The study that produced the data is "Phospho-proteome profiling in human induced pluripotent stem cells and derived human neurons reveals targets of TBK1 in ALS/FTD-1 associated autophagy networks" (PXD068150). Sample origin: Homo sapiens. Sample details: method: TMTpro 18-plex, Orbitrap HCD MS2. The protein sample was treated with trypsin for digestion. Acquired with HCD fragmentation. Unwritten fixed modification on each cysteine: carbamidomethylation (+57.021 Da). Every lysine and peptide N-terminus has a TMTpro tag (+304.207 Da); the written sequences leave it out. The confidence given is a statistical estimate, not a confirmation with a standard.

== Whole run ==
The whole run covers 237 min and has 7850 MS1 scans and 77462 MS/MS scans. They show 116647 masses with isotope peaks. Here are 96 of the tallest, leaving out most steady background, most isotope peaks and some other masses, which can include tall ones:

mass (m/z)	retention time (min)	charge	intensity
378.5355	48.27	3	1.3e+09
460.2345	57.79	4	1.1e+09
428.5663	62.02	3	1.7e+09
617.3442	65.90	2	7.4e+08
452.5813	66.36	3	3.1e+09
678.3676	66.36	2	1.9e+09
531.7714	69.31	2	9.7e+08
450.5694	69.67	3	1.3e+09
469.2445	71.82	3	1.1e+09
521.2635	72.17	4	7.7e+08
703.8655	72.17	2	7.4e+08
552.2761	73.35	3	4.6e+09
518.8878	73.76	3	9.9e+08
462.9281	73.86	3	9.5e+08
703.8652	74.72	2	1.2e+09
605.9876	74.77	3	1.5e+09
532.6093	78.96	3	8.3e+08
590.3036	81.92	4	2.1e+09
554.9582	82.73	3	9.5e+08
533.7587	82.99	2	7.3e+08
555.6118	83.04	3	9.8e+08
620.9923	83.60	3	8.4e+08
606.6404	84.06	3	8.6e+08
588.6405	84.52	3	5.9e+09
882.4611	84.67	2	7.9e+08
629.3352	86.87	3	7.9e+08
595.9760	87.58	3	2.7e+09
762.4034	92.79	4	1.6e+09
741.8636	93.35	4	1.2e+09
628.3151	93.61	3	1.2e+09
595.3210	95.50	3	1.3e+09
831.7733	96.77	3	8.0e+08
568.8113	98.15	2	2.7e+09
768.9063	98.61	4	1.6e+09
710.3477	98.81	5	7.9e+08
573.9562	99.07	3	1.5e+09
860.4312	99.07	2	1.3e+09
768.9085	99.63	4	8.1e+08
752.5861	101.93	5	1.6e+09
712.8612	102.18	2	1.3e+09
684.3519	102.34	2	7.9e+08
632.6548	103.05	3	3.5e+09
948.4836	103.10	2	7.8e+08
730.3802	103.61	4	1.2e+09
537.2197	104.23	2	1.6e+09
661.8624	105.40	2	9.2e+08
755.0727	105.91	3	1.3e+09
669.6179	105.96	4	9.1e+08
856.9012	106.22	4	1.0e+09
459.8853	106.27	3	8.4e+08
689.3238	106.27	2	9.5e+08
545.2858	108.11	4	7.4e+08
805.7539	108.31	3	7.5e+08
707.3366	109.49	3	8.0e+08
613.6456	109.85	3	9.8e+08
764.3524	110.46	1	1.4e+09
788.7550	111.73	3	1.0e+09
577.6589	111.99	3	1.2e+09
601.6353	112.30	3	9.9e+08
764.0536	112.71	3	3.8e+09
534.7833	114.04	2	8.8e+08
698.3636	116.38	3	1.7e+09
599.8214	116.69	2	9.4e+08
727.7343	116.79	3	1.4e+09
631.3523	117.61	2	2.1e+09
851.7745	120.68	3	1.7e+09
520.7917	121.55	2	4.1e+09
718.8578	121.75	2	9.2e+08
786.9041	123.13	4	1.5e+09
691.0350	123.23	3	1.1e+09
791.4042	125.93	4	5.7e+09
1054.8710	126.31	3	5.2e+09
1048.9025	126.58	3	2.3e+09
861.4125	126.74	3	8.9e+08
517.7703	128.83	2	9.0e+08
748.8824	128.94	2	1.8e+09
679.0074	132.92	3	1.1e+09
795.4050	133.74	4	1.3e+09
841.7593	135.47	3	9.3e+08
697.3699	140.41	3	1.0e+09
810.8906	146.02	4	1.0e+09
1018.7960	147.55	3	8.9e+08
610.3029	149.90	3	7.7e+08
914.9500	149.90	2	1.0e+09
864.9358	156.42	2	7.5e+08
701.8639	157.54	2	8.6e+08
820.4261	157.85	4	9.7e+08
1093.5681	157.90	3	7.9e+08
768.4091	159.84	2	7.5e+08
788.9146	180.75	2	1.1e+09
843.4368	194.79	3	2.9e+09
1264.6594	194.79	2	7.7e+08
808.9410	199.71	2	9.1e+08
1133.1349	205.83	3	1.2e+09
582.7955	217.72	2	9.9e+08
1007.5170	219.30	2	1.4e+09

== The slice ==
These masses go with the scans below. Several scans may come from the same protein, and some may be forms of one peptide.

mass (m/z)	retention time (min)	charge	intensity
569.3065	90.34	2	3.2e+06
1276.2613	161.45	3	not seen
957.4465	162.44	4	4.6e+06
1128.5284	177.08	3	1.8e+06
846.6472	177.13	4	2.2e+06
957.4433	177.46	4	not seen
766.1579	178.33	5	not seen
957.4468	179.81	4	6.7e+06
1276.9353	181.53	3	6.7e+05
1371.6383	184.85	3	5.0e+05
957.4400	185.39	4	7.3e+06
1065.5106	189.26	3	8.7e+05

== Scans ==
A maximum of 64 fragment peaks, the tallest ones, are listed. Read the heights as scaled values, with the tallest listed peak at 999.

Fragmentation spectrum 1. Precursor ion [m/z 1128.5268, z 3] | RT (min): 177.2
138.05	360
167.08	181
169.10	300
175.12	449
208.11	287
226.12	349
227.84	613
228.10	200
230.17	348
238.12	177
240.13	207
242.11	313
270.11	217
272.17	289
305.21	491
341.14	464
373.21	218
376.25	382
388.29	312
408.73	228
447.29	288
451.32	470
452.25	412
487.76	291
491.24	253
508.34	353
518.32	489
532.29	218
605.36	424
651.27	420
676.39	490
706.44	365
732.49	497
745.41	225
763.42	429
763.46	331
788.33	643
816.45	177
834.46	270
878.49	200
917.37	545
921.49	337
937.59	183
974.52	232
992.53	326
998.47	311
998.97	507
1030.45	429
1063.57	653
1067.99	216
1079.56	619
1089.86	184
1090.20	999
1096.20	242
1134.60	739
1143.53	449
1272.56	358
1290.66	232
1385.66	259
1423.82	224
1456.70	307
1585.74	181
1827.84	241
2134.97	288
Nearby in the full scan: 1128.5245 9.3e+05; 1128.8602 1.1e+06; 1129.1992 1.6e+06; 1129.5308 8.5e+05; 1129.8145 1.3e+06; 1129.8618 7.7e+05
Peptide call: AAASASASAAASS(ph)PAGGGAEALELLEHCGVCR
Est. probability: 0.90
Other candidates: AAASASASAAAS(ph)SPAGGGAEALELLEHCGVCR, probability 0.10
Localization is not certain.
Fragment annotation (first sequence):
m/z 169.10: internal PA
m/z 175.12: y1
m/z 226.12: internal PAG
m/z 305.21: cleaved tag
m/z 376.25: b1
m/z 447.29: b2
m/z 491.24: y4
m/z 518.32: b3
m/z 605.36: b4
m/z 651.27: y5
m/z 676.39: b5
m/z 745.41: b6-H2O
m/z 763.42: b6
m/z 788.33: y6
m/z 816.45: b7-H2O
m/z 834.46: b7
m/z 917.37: y7
m/z 921.49: b8
m/z 974.52: b9-H2O
m/z 992.53: b9
m/z 998.47: y19²⁺
m/z 998.97: y19²⁺ iso1
m/z 1030.45: y8
m/z 1063.57: b10
m/z 1134.60: b11
m/z 1143.53: y9
m/z 1290.66: b13-H3PO4
m/z 1385.66: y11
m/z 1456.70: y12
m/z 1585.74: y13
m/z 1827.84: y17

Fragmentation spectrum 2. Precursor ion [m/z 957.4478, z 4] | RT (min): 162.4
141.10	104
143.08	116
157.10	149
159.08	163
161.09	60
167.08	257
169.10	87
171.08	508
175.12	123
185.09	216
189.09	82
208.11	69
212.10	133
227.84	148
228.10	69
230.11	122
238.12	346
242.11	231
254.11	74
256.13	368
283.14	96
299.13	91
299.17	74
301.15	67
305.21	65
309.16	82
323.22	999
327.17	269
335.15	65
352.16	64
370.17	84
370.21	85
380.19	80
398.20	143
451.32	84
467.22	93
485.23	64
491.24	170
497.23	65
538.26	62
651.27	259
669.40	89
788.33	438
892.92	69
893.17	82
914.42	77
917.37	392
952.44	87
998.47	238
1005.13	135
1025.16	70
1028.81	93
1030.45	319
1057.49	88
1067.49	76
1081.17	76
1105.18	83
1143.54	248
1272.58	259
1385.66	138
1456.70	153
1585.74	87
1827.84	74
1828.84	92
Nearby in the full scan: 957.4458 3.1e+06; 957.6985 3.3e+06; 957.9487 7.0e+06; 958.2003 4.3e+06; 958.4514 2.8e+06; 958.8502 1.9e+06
Peptide call: STAPS(ph)AAASASASAAASSPAGGGAEALELLEHCGVCR
Est. probability: 0.35
Other candidates: ST(ph)APSAAASASASAAASSPAGGGAEALELLEHCGVCR, probability 0.25; S(ph)TAPSAAASASASAAASSPAGGGAEALELLEHCGVCR, probability 0.20
Localization is not certain.
Fragment annotation (first sequence):
m/z 175.12: y1
m/z 212.10: internal AAS-H2O
m/z 230.11: internal AAS
m/z 238.12: internal SPA-H2O
m/z 256.13: internal SPA
m/z 283.14: internal PAGG
m/z 301.15: internal AAAS
m/z 305.21: cleaved tag
m/z 335.15: y2
m/z 380.19: internal LEH
m/z 491.24: y4
m/z 651.27: y5
m/z 788.33: y6
m/z 914.42: y17²⁺
m/z 917.37: y7
m/z 952.44: b7-H2O
m/z 998.47: y19²⁺
m/z 1030.45: y8
m/z 1143.54: y9
m/z 1272.58: y10
m/z 1385.66: y11
m/z 1456.70: y12
m/z 1585.74: y13
m/z 1827.84: y17
m/z 1828.84: y17 iso1

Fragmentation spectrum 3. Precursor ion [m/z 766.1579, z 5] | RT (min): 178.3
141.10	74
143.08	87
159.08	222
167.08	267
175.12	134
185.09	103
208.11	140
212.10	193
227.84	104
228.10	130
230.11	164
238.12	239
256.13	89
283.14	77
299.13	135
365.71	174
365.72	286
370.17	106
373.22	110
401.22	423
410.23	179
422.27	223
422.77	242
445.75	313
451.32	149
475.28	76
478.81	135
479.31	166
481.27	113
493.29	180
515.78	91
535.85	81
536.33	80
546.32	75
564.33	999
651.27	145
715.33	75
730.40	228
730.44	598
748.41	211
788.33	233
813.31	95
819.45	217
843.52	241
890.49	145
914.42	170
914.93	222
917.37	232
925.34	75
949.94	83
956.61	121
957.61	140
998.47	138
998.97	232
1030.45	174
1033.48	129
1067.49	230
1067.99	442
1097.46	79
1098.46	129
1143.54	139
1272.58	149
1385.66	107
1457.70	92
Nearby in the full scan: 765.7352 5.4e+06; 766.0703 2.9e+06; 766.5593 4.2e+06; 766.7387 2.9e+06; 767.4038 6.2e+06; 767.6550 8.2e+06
Compared with scan 1, the neutral mass is about 443.19 Da heavier. Recurring here: that scan's y1, y5, y6, y7, y8, y9, y11 and y19²⁺. Shifted by that mass: scan 1's b1 to 819.45 (b6 here), b2 to 890.49 (b7 here).
Peptide call: STAPSAAAS(ph)ASASAAASSPAGGGAEALELLEHCGVCR
Est. probability: 0.50
Other candidates: STAPSAAASASASAAASS(ph)PAGGGAEALELLEHCGVCR, probability 0.20; STAPSAAASAS(ph)ASAAASSPAGGGAEALELLEHCGVCR, probability 0.05; STAPSAAASASAS(ph)AAASSPAGGGAEALELLEHCGVCR, probability 0.05
Localization is not certain.
Fragment annotation (first sequence):
m/z 175.12: y1
m/z 212.10: internal SAA-H2O
m/z 230.11: internal SAA
m/z 238.12: internal APS-H2O
m/z 256.13: internal APS
m/z 283.14: internal PAGG
m/z 475.28: b2-H2O
m/z 493.29: b2
m/z 536.33: a3
m/z 546.32: b3-H2O
m/z 564.33: b3
m/z 651.27: y5
m/z 730.40: b5-H2O
m/z 748.41: b5
m/z 788.33: y6
m/z 819.45: b6
m/z 890.49: b7
m/z 914.42: y17²⁺
m/z 914.93: y17²⁺ iso1
m/z 917.37: y7
m/z 949.94: y18²⁺
m/z 998.47: y19²⁺
m/z 998.97: y19²⁺ iso1
m/z 1030.45: y8
m/z 1143.54: y9
m/z 1272.58: y10
m/z 1385.66: y11

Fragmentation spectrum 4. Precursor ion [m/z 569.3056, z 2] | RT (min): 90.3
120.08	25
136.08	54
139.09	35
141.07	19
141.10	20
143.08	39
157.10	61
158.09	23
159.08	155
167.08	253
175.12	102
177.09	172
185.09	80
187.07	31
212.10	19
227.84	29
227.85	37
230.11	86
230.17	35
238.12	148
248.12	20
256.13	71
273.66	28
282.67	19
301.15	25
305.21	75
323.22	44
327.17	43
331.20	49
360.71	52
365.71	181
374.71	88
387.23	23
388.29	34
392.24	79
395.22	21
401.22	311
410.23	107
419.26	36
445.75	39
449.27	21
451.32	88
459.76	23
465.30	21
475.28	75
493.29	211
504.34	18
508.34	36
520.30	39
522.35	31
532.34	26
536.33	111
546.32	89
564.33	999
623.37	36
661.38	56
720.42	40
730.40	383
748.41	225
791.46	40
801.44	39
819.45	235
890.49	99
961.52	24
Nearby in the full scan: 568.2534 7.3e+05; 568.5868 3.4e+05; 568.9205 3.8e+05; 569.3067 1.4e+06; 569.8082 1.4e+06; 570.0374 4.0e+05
Peptide call: STAPSAAASA
Est. probability: 0.99
Fragment annotation:
m/z 143.08: internal AA
m/z 157.10: internal PS-CO
m/z 159.08: y2-H2O
m/z 167.08: internal PS-H2O
m/z 177.09: y2
m/z 185.09: internal PS
m/z 230.11: y3-H2O
m/z 238.12: internal APS-H2O
m/z 248.12: y3
m/z 256.13: internal APS
m/z 301.15: y4-H2O
m/z 305.21: cleaved tag
m/z 327.17: internal APSA
m/z 392.24: b1
m/z 465.30: a2
m/z 475.28: b2-H2O
m/z 493.29: b2
m/z 536.33: a3
m/z 546.32: b3-H2O
m/z 564.33: b3
m/z 661.38: b4
m/z 720.42: a5
m/z 730.40: b5-H2O
m/z 748.41: b5
m/z 791.46: a6
m/z 801.44: b6-H2O
m/z 819.45: b6
m/z 890.49: b7
m/z 961.52: b8

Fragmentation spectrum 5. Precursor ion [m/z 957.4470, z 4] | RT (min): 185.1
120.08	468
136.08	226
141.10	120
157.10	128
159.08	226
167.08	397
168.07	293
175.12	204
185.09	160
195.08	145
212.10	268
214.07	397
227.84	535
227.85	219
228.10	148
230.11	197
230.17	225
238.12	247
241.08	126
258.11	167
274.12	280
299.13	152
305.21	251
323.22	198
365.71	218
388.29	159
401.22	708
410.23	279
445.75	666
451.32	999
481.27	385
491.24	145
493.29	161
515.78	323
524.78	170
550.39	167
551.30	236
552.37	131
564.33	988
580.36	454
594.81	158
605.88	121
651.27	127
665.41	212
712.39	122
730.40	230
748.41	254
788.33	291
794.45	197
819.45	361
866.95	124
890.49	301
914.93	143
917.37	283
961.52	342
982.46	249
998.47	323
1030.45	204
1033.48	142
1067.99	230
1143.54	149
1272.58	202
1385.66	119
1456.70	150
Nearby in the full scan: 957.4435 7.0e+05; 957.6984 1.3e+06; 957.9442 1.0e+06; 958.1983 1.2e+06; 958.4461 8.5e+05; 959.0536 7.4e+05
Peptide call: STAPSAAAS(ph)ASASAAASSPAGGGAEALELLEHCGVCR
Est. probability: 0.45
Other candidates: STAPSAAASAS(ph)ASAAASSPAGGGAEALELLEHCGVCR, probability 0.20; STAPSAAASASASAAASS(ph)PAGGGAEALELLEHCGVCR, probability 0.15
Localization is not certain.
Fragment annotation (first sequence):
m/z 175.12: y1
m/z 212.10: internal SAA-H2O
m/z 230.11: internal SAA
m/z 258.11: internal GAE
m/z 305.21: cleaved tag
m/z 491.24: y4
m/z 493.29: b2
m/z 564.33: b3
m/z 651.27: y5
m/z 730.40: b5-H2O
m/z 748.41: b5
m/z 788.33: y6
m/z 819.45: b6
m/z 890.49: b7
m/z 917.37: y7
m/z 961.52: b8
m/z 998.47: y19²⁺
m/z 1030.45: y8
m/z 1033.48: y20-NH3²⁺
m/z 1143.54: y9
m/z 1272.58: y10
m/z 1385.66: y11
m/z 1456.70: y12

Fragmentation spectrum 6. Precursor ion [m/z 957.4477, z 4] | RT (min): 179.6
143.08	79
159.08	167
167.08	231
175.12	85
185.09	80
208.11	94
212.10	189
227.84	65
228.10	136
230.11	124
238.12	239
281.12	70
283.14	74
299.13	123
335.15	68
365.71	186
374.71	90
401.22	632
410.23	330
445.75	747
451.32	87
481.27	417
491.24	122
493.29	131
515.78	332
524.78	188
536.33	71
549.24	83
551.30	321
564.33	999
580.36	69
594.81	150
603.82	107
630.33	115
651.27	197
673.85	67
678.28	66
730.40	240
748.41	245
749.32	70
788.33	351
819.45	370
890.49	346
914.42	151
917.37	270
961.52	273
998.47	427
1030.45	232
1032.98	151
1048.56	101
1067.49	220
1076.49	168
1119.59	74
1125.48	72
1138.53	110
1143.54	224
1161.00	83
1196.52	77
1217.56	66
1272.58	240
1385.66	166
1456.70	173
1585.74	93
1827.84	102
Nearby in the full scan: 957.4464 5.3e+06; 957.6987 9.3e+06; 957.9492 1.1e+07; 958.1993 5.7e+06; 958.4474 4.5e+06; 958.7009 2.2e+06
Relative to scan 1, the neutral mass is about 443.20 Da heavier. Shared peaks include that scan's y7, y8, y9, y11, y12, y13, y17 and y19²⁺. Moved by the same mass: scan 1's b1 to 819.45 (b6 here), b2 to 890.49 (b7 here), b3 to 961.52 (b8 here), b4 to 1048.56 (b9 here), b5 to 1119.59 (b10 here).
Peptide call: STAPSAAASASASAAASS(ph)PAGGGAEALELLEHCGVCR
Est. probability: 0.98
Fragment annotation:
m/z 143.08: internal AA
m/z 159.08: internal SA
m/z 167.08: internal PS-H2O
m/z 175.12: y1
m/z 185.09: internal PS
m/z 212.10: internal SAA-H2O
m/z 230.11: internal SAA
m/z 283.14: internal PAGG
m/z 335.15: y2
m/z 491.24: y4
m/z 493.29: b2
m/z 536.33: a3
m/z 564.33: b3
m/z 651.27: y5
m/z 730.40: b5-H2O
m/z 748.41: b5
m/z 788.33: y6
m/z 819.45: b6
m/z 890.49: b7
m/z 914.42: y17²⁺
m/z 917.37: y7
m/z 961.52: b8
m/z 998.47: y19²⁺
m/z 1030.45: y8
m/z 1032.98: y20-H3PO4²⁺
m/z 1048.56: b9
m/z 1076.49: y21-H3PO4²⁺
m/z 1119.59: b10
m/z 1125.48: y21²⁺
m/z 1143.54: y9
m/z 1161.00: y22²⁺
m/z 1196.52: y23²⁺
m/z 1272.58: y10
m/z 1385.66: y11
m/z 1456.70: y12
m/z 1585.74: y13
m/z 1827.84: y17

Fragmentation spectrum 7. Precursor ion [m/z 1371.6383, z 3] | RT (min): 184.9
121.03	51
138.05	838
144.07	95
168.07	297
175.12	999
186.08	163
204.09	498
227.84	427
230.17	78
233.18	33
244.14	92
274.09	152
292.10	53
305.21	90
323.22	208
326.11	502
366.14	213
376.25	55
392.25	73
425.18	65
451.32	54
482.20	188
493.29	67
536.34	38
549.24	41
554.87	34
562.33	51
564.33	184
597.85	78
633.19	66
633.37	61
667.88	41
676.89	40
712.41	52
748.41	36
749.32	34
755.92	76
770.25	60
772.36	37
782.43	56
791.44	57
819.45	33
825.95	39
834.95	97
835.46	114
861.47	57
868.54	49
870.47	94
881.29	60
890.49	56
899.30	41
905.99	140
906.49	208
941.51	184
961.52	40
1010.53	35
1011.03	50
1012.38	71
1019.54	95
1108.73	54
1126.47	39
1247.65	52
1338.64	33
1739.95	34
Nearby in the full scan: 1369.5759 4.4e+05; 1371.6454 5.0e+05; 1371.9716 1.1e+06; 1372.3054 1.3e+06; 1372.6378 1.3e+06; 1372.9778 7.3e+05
Peptide call: STAPSAAAS(ph)ASASAAASSPAGGGAEALELLEHCGVCRER with an M+1 precursor
Est. probability: 0.20
Other candidates: STAPSAAASASASAAASS(ph)PAGGGAEALELLEHCGVCRER with an M+1 precursor, probability 0.20; STAPSAAASAS(ph)ASAAASSPAGGGAEALELLEHCGVCRER with an M+1 precursor, probability 0.10; STAPSAAASASAS(ph)AAASSPAGGGAEALELLEHCGVCRER with an M+1 precursor, probability 0.05
Localization is not certain.
Fragment annotation (first sequence):
m/z 175.12: y1
m/z 305.21: cleaved tag
m/z 392.25: b1
m/z 493.29: b2
m/z 536.34: a3
m/z 564.33: b3
m/z 748.41: b5
m/z 819.45: b6
m/z 890.49: b7
m/z 961.52: b8
m/z 1338.64: prec-H3PO4³⁺

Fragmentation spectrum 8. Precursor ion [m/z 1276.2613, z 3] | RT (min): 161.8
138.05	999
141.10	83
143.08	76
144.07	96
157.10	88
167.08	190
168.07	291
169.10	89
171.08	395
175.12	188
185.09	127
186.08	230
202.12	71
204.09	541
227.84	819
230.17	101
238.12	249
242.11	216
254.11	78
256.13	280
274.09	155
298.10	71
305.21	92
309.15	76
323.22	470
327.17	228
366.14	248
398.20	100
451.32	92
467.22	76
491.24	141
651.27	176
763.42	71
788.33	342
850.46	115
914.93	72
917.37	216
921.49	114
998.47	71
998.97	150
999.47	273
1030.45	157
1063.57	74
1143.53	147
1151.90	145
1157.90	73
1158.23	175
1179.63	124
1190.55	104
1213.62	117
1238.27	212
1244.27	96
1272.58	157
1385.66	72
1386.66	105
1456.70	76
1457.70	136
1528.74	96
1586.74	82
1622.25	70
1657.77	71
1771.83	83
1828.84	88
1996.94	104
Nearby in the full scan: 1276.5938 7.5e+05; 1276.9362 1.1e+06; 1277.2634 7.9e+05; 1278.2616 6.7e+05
The same neutral mass as scan 6, at another charge, but 18 min earlier. A modification may sit on another residue here, which would move the fragments between the two sites. Shared peaks include that scan's y6, y7, y8, y9, y10, y11, y12 and y19²⁺.
Peptide call: STAPS(ph)AAASASASAAASSPAGGGAEALELLEHCGVCR
Est. probability: 0.55
Other candidates: S(ph)TAPSAAASASASAAASSPAGGGAEALELLEHCGVCR, probability 0.20; ST(ph)APSAAASASASAAASSPAGGGAEALELLEHCGVCR, probability 0.05; STAPSAAAS(ph)ASASAAASSPAGGGAEALELLEHCGVCR, probability 0.05
Localization is not certain.
Fragment annotation (first sequence):
m/z 175.12: y1
m/z 305.21: cleaved tag
m/z 491.24: y4
m/z 651.27: y5
m/z 788.33: y6
m/z 917.37: y7
m/z 998.47: y19²⁺
m/z 998.97: y19²⁺ iso1
m/z 999.47: y19²⁺ iso2
m/z 1030.45: y8
m/z 1143.53: y9
m/z 1272.58: y10
m/z 1385.66: y11
m/z 1386.66: y11 iso1
m/z 1456.70: y12
m/z 1586.74: b15
m/z 1657.77: b16

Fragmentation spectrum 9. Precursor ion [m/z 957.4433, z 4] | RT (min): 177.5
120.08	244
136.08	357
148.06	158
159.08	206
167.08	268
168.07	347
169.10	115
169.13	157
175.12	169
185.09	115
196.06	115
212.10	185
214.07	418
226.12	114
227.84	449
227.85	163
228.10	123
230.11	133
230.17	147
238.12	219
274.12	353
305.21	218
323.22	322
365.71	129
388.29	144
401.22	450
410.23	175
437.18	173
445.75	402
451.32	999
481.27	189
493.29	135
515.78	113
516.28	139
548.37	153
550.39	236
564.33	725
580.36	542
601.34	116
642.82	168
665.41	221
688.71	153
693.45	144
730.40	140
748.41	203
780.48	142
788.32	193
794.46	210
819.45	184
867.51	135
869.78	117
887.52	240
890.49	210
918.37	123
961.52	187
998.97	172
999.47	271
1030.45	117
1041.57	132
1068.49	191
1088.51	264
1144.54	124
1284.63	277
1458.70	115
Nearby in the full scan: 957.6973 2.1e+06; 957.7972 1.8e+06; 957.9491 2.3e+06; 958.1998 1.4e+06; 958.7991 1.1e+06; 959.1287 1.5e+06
The same precursor as scan 6, but 2 min earlier. A modification may sit on another residue here, which would move the fragments between the two sites. Recurring here: that scan's b3, b5, b6, b7, b8, y1, y6 and y8.
Peptide call: STAPSAAAS(ph)ASASAAASSPAGGGAEALELLEHCGVCR
Est. probability: 0.50
Other candidates: STAPSAAASASASAAASS(ph)PAGGGAEALELLEHCGVCR, probability 0.20; STAPSAAASAS(ph)ASAAASSPAGGGAEALELLEHCGVCR, probability 0.10; STAPSAAASASAS(ph)AAASSPAGGGAEALELLEHCGVCR, probability 0.05
Localization is not certain.
Fragment annotation (first sequence):
m/z 175.12: y1
m/z 305.21: cleaved tag
m/z 493.29: b2
m/z 564.33: b3
m/z 730.40: b5-H2O
m/z 748.41: b5
m/z 788.32: y6
m/z 819.45: b6
m/z 890.49: b7
m/z 961.52: b8
m/z 1030.45: y8

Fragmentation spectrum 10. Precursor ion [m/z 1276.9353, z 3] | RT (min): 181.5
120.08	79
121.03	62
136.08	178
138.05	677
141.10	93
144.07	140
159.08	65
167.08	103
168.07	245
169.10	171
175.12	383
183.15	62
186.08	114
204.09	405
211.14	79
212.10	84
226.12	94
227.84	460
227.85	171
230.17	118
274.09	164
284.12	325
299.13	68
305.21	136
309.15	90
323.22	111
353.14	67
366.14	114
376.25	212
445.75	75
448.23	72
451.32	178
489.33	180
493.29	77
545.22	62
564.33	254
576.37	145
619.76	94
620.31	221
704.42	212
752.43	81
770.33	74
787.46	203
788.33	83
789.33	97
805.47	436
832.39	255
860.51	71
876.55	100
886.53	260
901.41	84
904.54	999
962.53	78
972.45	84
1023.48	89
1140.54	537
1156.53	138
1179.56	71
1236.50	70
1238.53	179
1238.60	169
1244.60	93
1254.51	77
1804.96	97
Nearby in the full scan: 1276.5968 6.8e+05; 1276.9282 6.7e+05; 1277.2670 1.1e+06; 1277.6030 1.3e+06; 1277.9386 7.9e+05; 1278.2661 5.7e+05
Peptide call: STAPS(ph)AAASASASAAASSPAGGGAEALELLEHCGVCR with an M+2 precursor
Est. probability: 0.40
Other candidates: STAPSAAAS(ph)ASASAAASSPAGGGAEALELLEHCGVCR with an M+2 precursor, probability 0.15
Localization is not certain.
Fragment annotation (first sequence):
m/z 175.12: y1
m/z 305.21: cleaved tag
m/z 493.29: b2
m/z 564.33: b3
m/z 788.33: y6
m/z 789.33: y6 iso1
m/z 1023.48: b8-H2O
m/z 1156.53: y23²⁺

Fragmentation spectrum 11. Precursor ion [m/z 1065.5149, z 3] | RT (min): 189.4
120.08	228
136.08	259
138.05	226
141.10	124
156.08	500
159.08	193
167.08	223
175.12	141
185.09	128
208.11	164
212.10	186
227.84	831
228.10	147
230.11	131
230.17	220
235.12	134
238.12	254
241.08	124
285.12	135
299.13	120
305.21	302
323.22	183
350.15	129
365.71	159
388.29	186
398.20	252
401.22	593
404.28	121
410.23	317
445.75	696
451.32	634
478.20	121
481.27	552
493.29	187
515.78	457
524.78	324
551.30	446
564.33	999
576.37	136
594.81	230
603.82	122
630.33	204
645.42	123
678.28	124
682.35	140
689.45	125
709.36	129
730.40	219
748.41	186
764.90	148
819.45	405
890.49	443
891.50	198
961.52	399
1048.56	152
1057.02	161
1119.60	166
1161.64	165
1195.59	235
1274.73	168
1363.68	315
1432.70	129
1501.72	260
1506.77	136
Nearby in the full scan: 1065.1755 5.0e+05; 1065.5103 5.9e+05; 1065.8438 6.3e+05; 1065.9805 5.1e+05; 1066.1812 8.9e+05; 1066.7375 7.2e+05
Peptide call: STAPSAAASAS(ph)ASAAASSPAGGGAEALELLEH
Est. probability: 0.40
Other candidates: STAPSAAASASASAAASS(ph)PAGGGAEALELLEH, probability 0.35; STAPSAAASASAS(ph)AAASSPAGGGAEALELLEH, probability 0.05
Localization is not certain.
Fragment annotation (first sequence):
m/z 156.08: y1
m/z 212.10: internal SAA-H2O
m/z 230.11: internal SAA
m/z 285.12: y2
m/z 305.21: cleaved tag
m/z 398.20: y3
m/z 493.29: b2
m/z 564.33: b3
m/z 682.35: y14²⁺
m/z 730.40: b5-H2O
m/z 748.41: b5
m/z 819.45: b6
m/z 890.49: b7
m/z 961.52: b8
m/z 1048.56: b9
m/z 1119.60: b10
m/z 1195.59: y12
m/z 1363.68: y14
m/z 1432.70: y15-H2O

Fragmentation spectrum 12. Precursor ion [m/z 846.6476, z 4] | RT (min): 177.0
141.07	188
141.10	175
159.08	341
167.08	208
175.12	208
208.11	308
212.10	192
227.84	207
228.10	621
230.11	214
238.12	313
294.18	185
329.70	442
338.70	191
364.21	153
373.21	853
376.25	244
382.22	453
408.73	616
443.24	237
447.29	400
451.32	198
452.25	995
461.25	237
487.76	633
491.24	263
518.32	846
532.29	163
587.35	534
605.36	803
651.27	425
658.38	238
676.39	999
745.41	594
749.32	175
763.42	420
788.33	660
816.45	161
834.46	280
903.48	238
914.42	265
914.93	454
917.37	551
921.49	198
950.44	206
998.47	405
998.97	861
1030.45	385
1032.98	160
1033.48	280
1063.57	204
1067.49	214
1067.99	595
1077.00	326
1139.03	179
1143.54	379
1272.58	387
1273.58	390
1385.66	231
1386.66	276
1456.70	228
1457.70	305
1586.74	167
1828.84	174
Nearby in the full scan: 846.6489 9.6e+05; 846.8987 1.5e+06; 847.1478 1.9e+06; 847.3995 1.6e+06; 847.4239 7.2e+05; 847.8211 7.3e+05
Same neutral mass as scan 1, in a different charge state and at about the same time. Shared peaks include that scan's y5, y6, y7, y8, y9, y11, y12 and y19²⁺.
Peptide call: AAASASASAAASS(ph)PAGGGAEALELLEHCGVCR
Est. probability: 0.95
Fragment annotation:
m/z 141.07: internal AS-H2O
m/z 159.08: internal AS
m/z 175.12: y1
m/z 212.10: internal AAS-H2O
m/z 230.11: internal AAS
m/z 376.25: b1
m/z 447.29: b2
m/z 491.24: y4
m/z 518.32: b3
m/z 587.35: b4-H2O
m/z 605.36: b4
m/z 651.27: y5
m/z 658.38: b5-H2O
m/z 676.39: b5
m/z 745.41: b6-H2O
m/z 763.42: b6
m/z 788.33: y6
m/z 816.45: b7-H2O
m/z 834.46: b7
m/z 903.48: b8-H2O
m/z 914.42: y17²⁺
m/z 914.93: y17²⁺ iso1
m/z 917.37: y7
m/z 921.49: b8
m/z 998.47: y19²⁺
m/z 998.97: y19²⁺ iso1
m/z 1030.45: y8
m/z 1032.98: y20-H3PO4²⁺
m/z 1033.48: y20-H3PO4²⁺ iso1
m/z 1063.57: b10
m/z 1143.54: y9
m/z 1272.58: y10
m/z 1273.58: y10 iso1
m/z 1385.66: y11
m/z 1386.66: y11 iso1
m/z 1456.70: y12
m/z 1457.70: y12 iso1

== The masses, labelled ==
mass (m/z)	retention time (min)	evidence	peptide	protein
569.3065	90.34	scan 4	STAPSAAASA	TRIM28
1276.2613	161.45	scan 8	STAPS(ph)AAASASASAAASSPAGGGAEALELLEHCGVCR (site uncertain)	TRIM28
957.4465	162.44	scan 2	STAPS(ph)AAASASASAAASSPAGGGAEALELLEHCGVCR (only a guess)	TRIM28, if the peptide is right
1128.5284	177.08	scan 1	AAASASASAAASS(ph)PAGGGAEALELLEHCGVCR (site uncertain)	TRIM28
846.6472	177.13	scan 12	AAASASASAAASS(ph)PAGGGAEALELLEHCGVCR	TRIM28
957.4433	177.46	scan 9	STAPSAAAS(ph)ASASAAASSPAGGGAEALELLEHCGVCR (site uncertain)	TRIM28
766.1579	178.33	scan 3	STAPSAAAS(ph)ASASAAASSPAGGGAEALELLEHCGVCR (site uncertain)	TRIM28
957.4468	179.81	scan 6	STAPSAAASASASAAASS(ph)PAGGGAEALELLEHCGVCR	TRIM28
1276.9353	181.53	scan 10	STAPS(ph)AAASASASAAASSPAGGGAEALELLEHCGVCR with an M+2 precursor (only a guess)	TRIM28, if the peptide is right
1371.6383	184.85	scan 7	STAPSAAAS(ph)ASASAAASSPAGGGAEALELLEHCGVCRER with an M+1 precursor (only a guess)	TRIM28, if the peptide is right
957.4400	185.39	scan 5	STAPSAAAS(ph)ASASAAASSPAGGGAEALELLEHCGVCR (only a guess)	TRIM28, if the peptide is right
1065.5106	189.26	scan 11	STAPSAAASAS(ph)ASAAASSPAGGGAEALELLEH (site uncertain)	TRIM28

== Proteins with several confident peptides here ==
- Scans 1, 3, 4, 6, 8, 9, 11 and 12: 4 peptides of Transcription intermediary factor 1-beta (TRIM28, Q13263). These scans cover residues 33-69 of its 835 residues. Scans 2, 5, 7 and 10 may belong here too.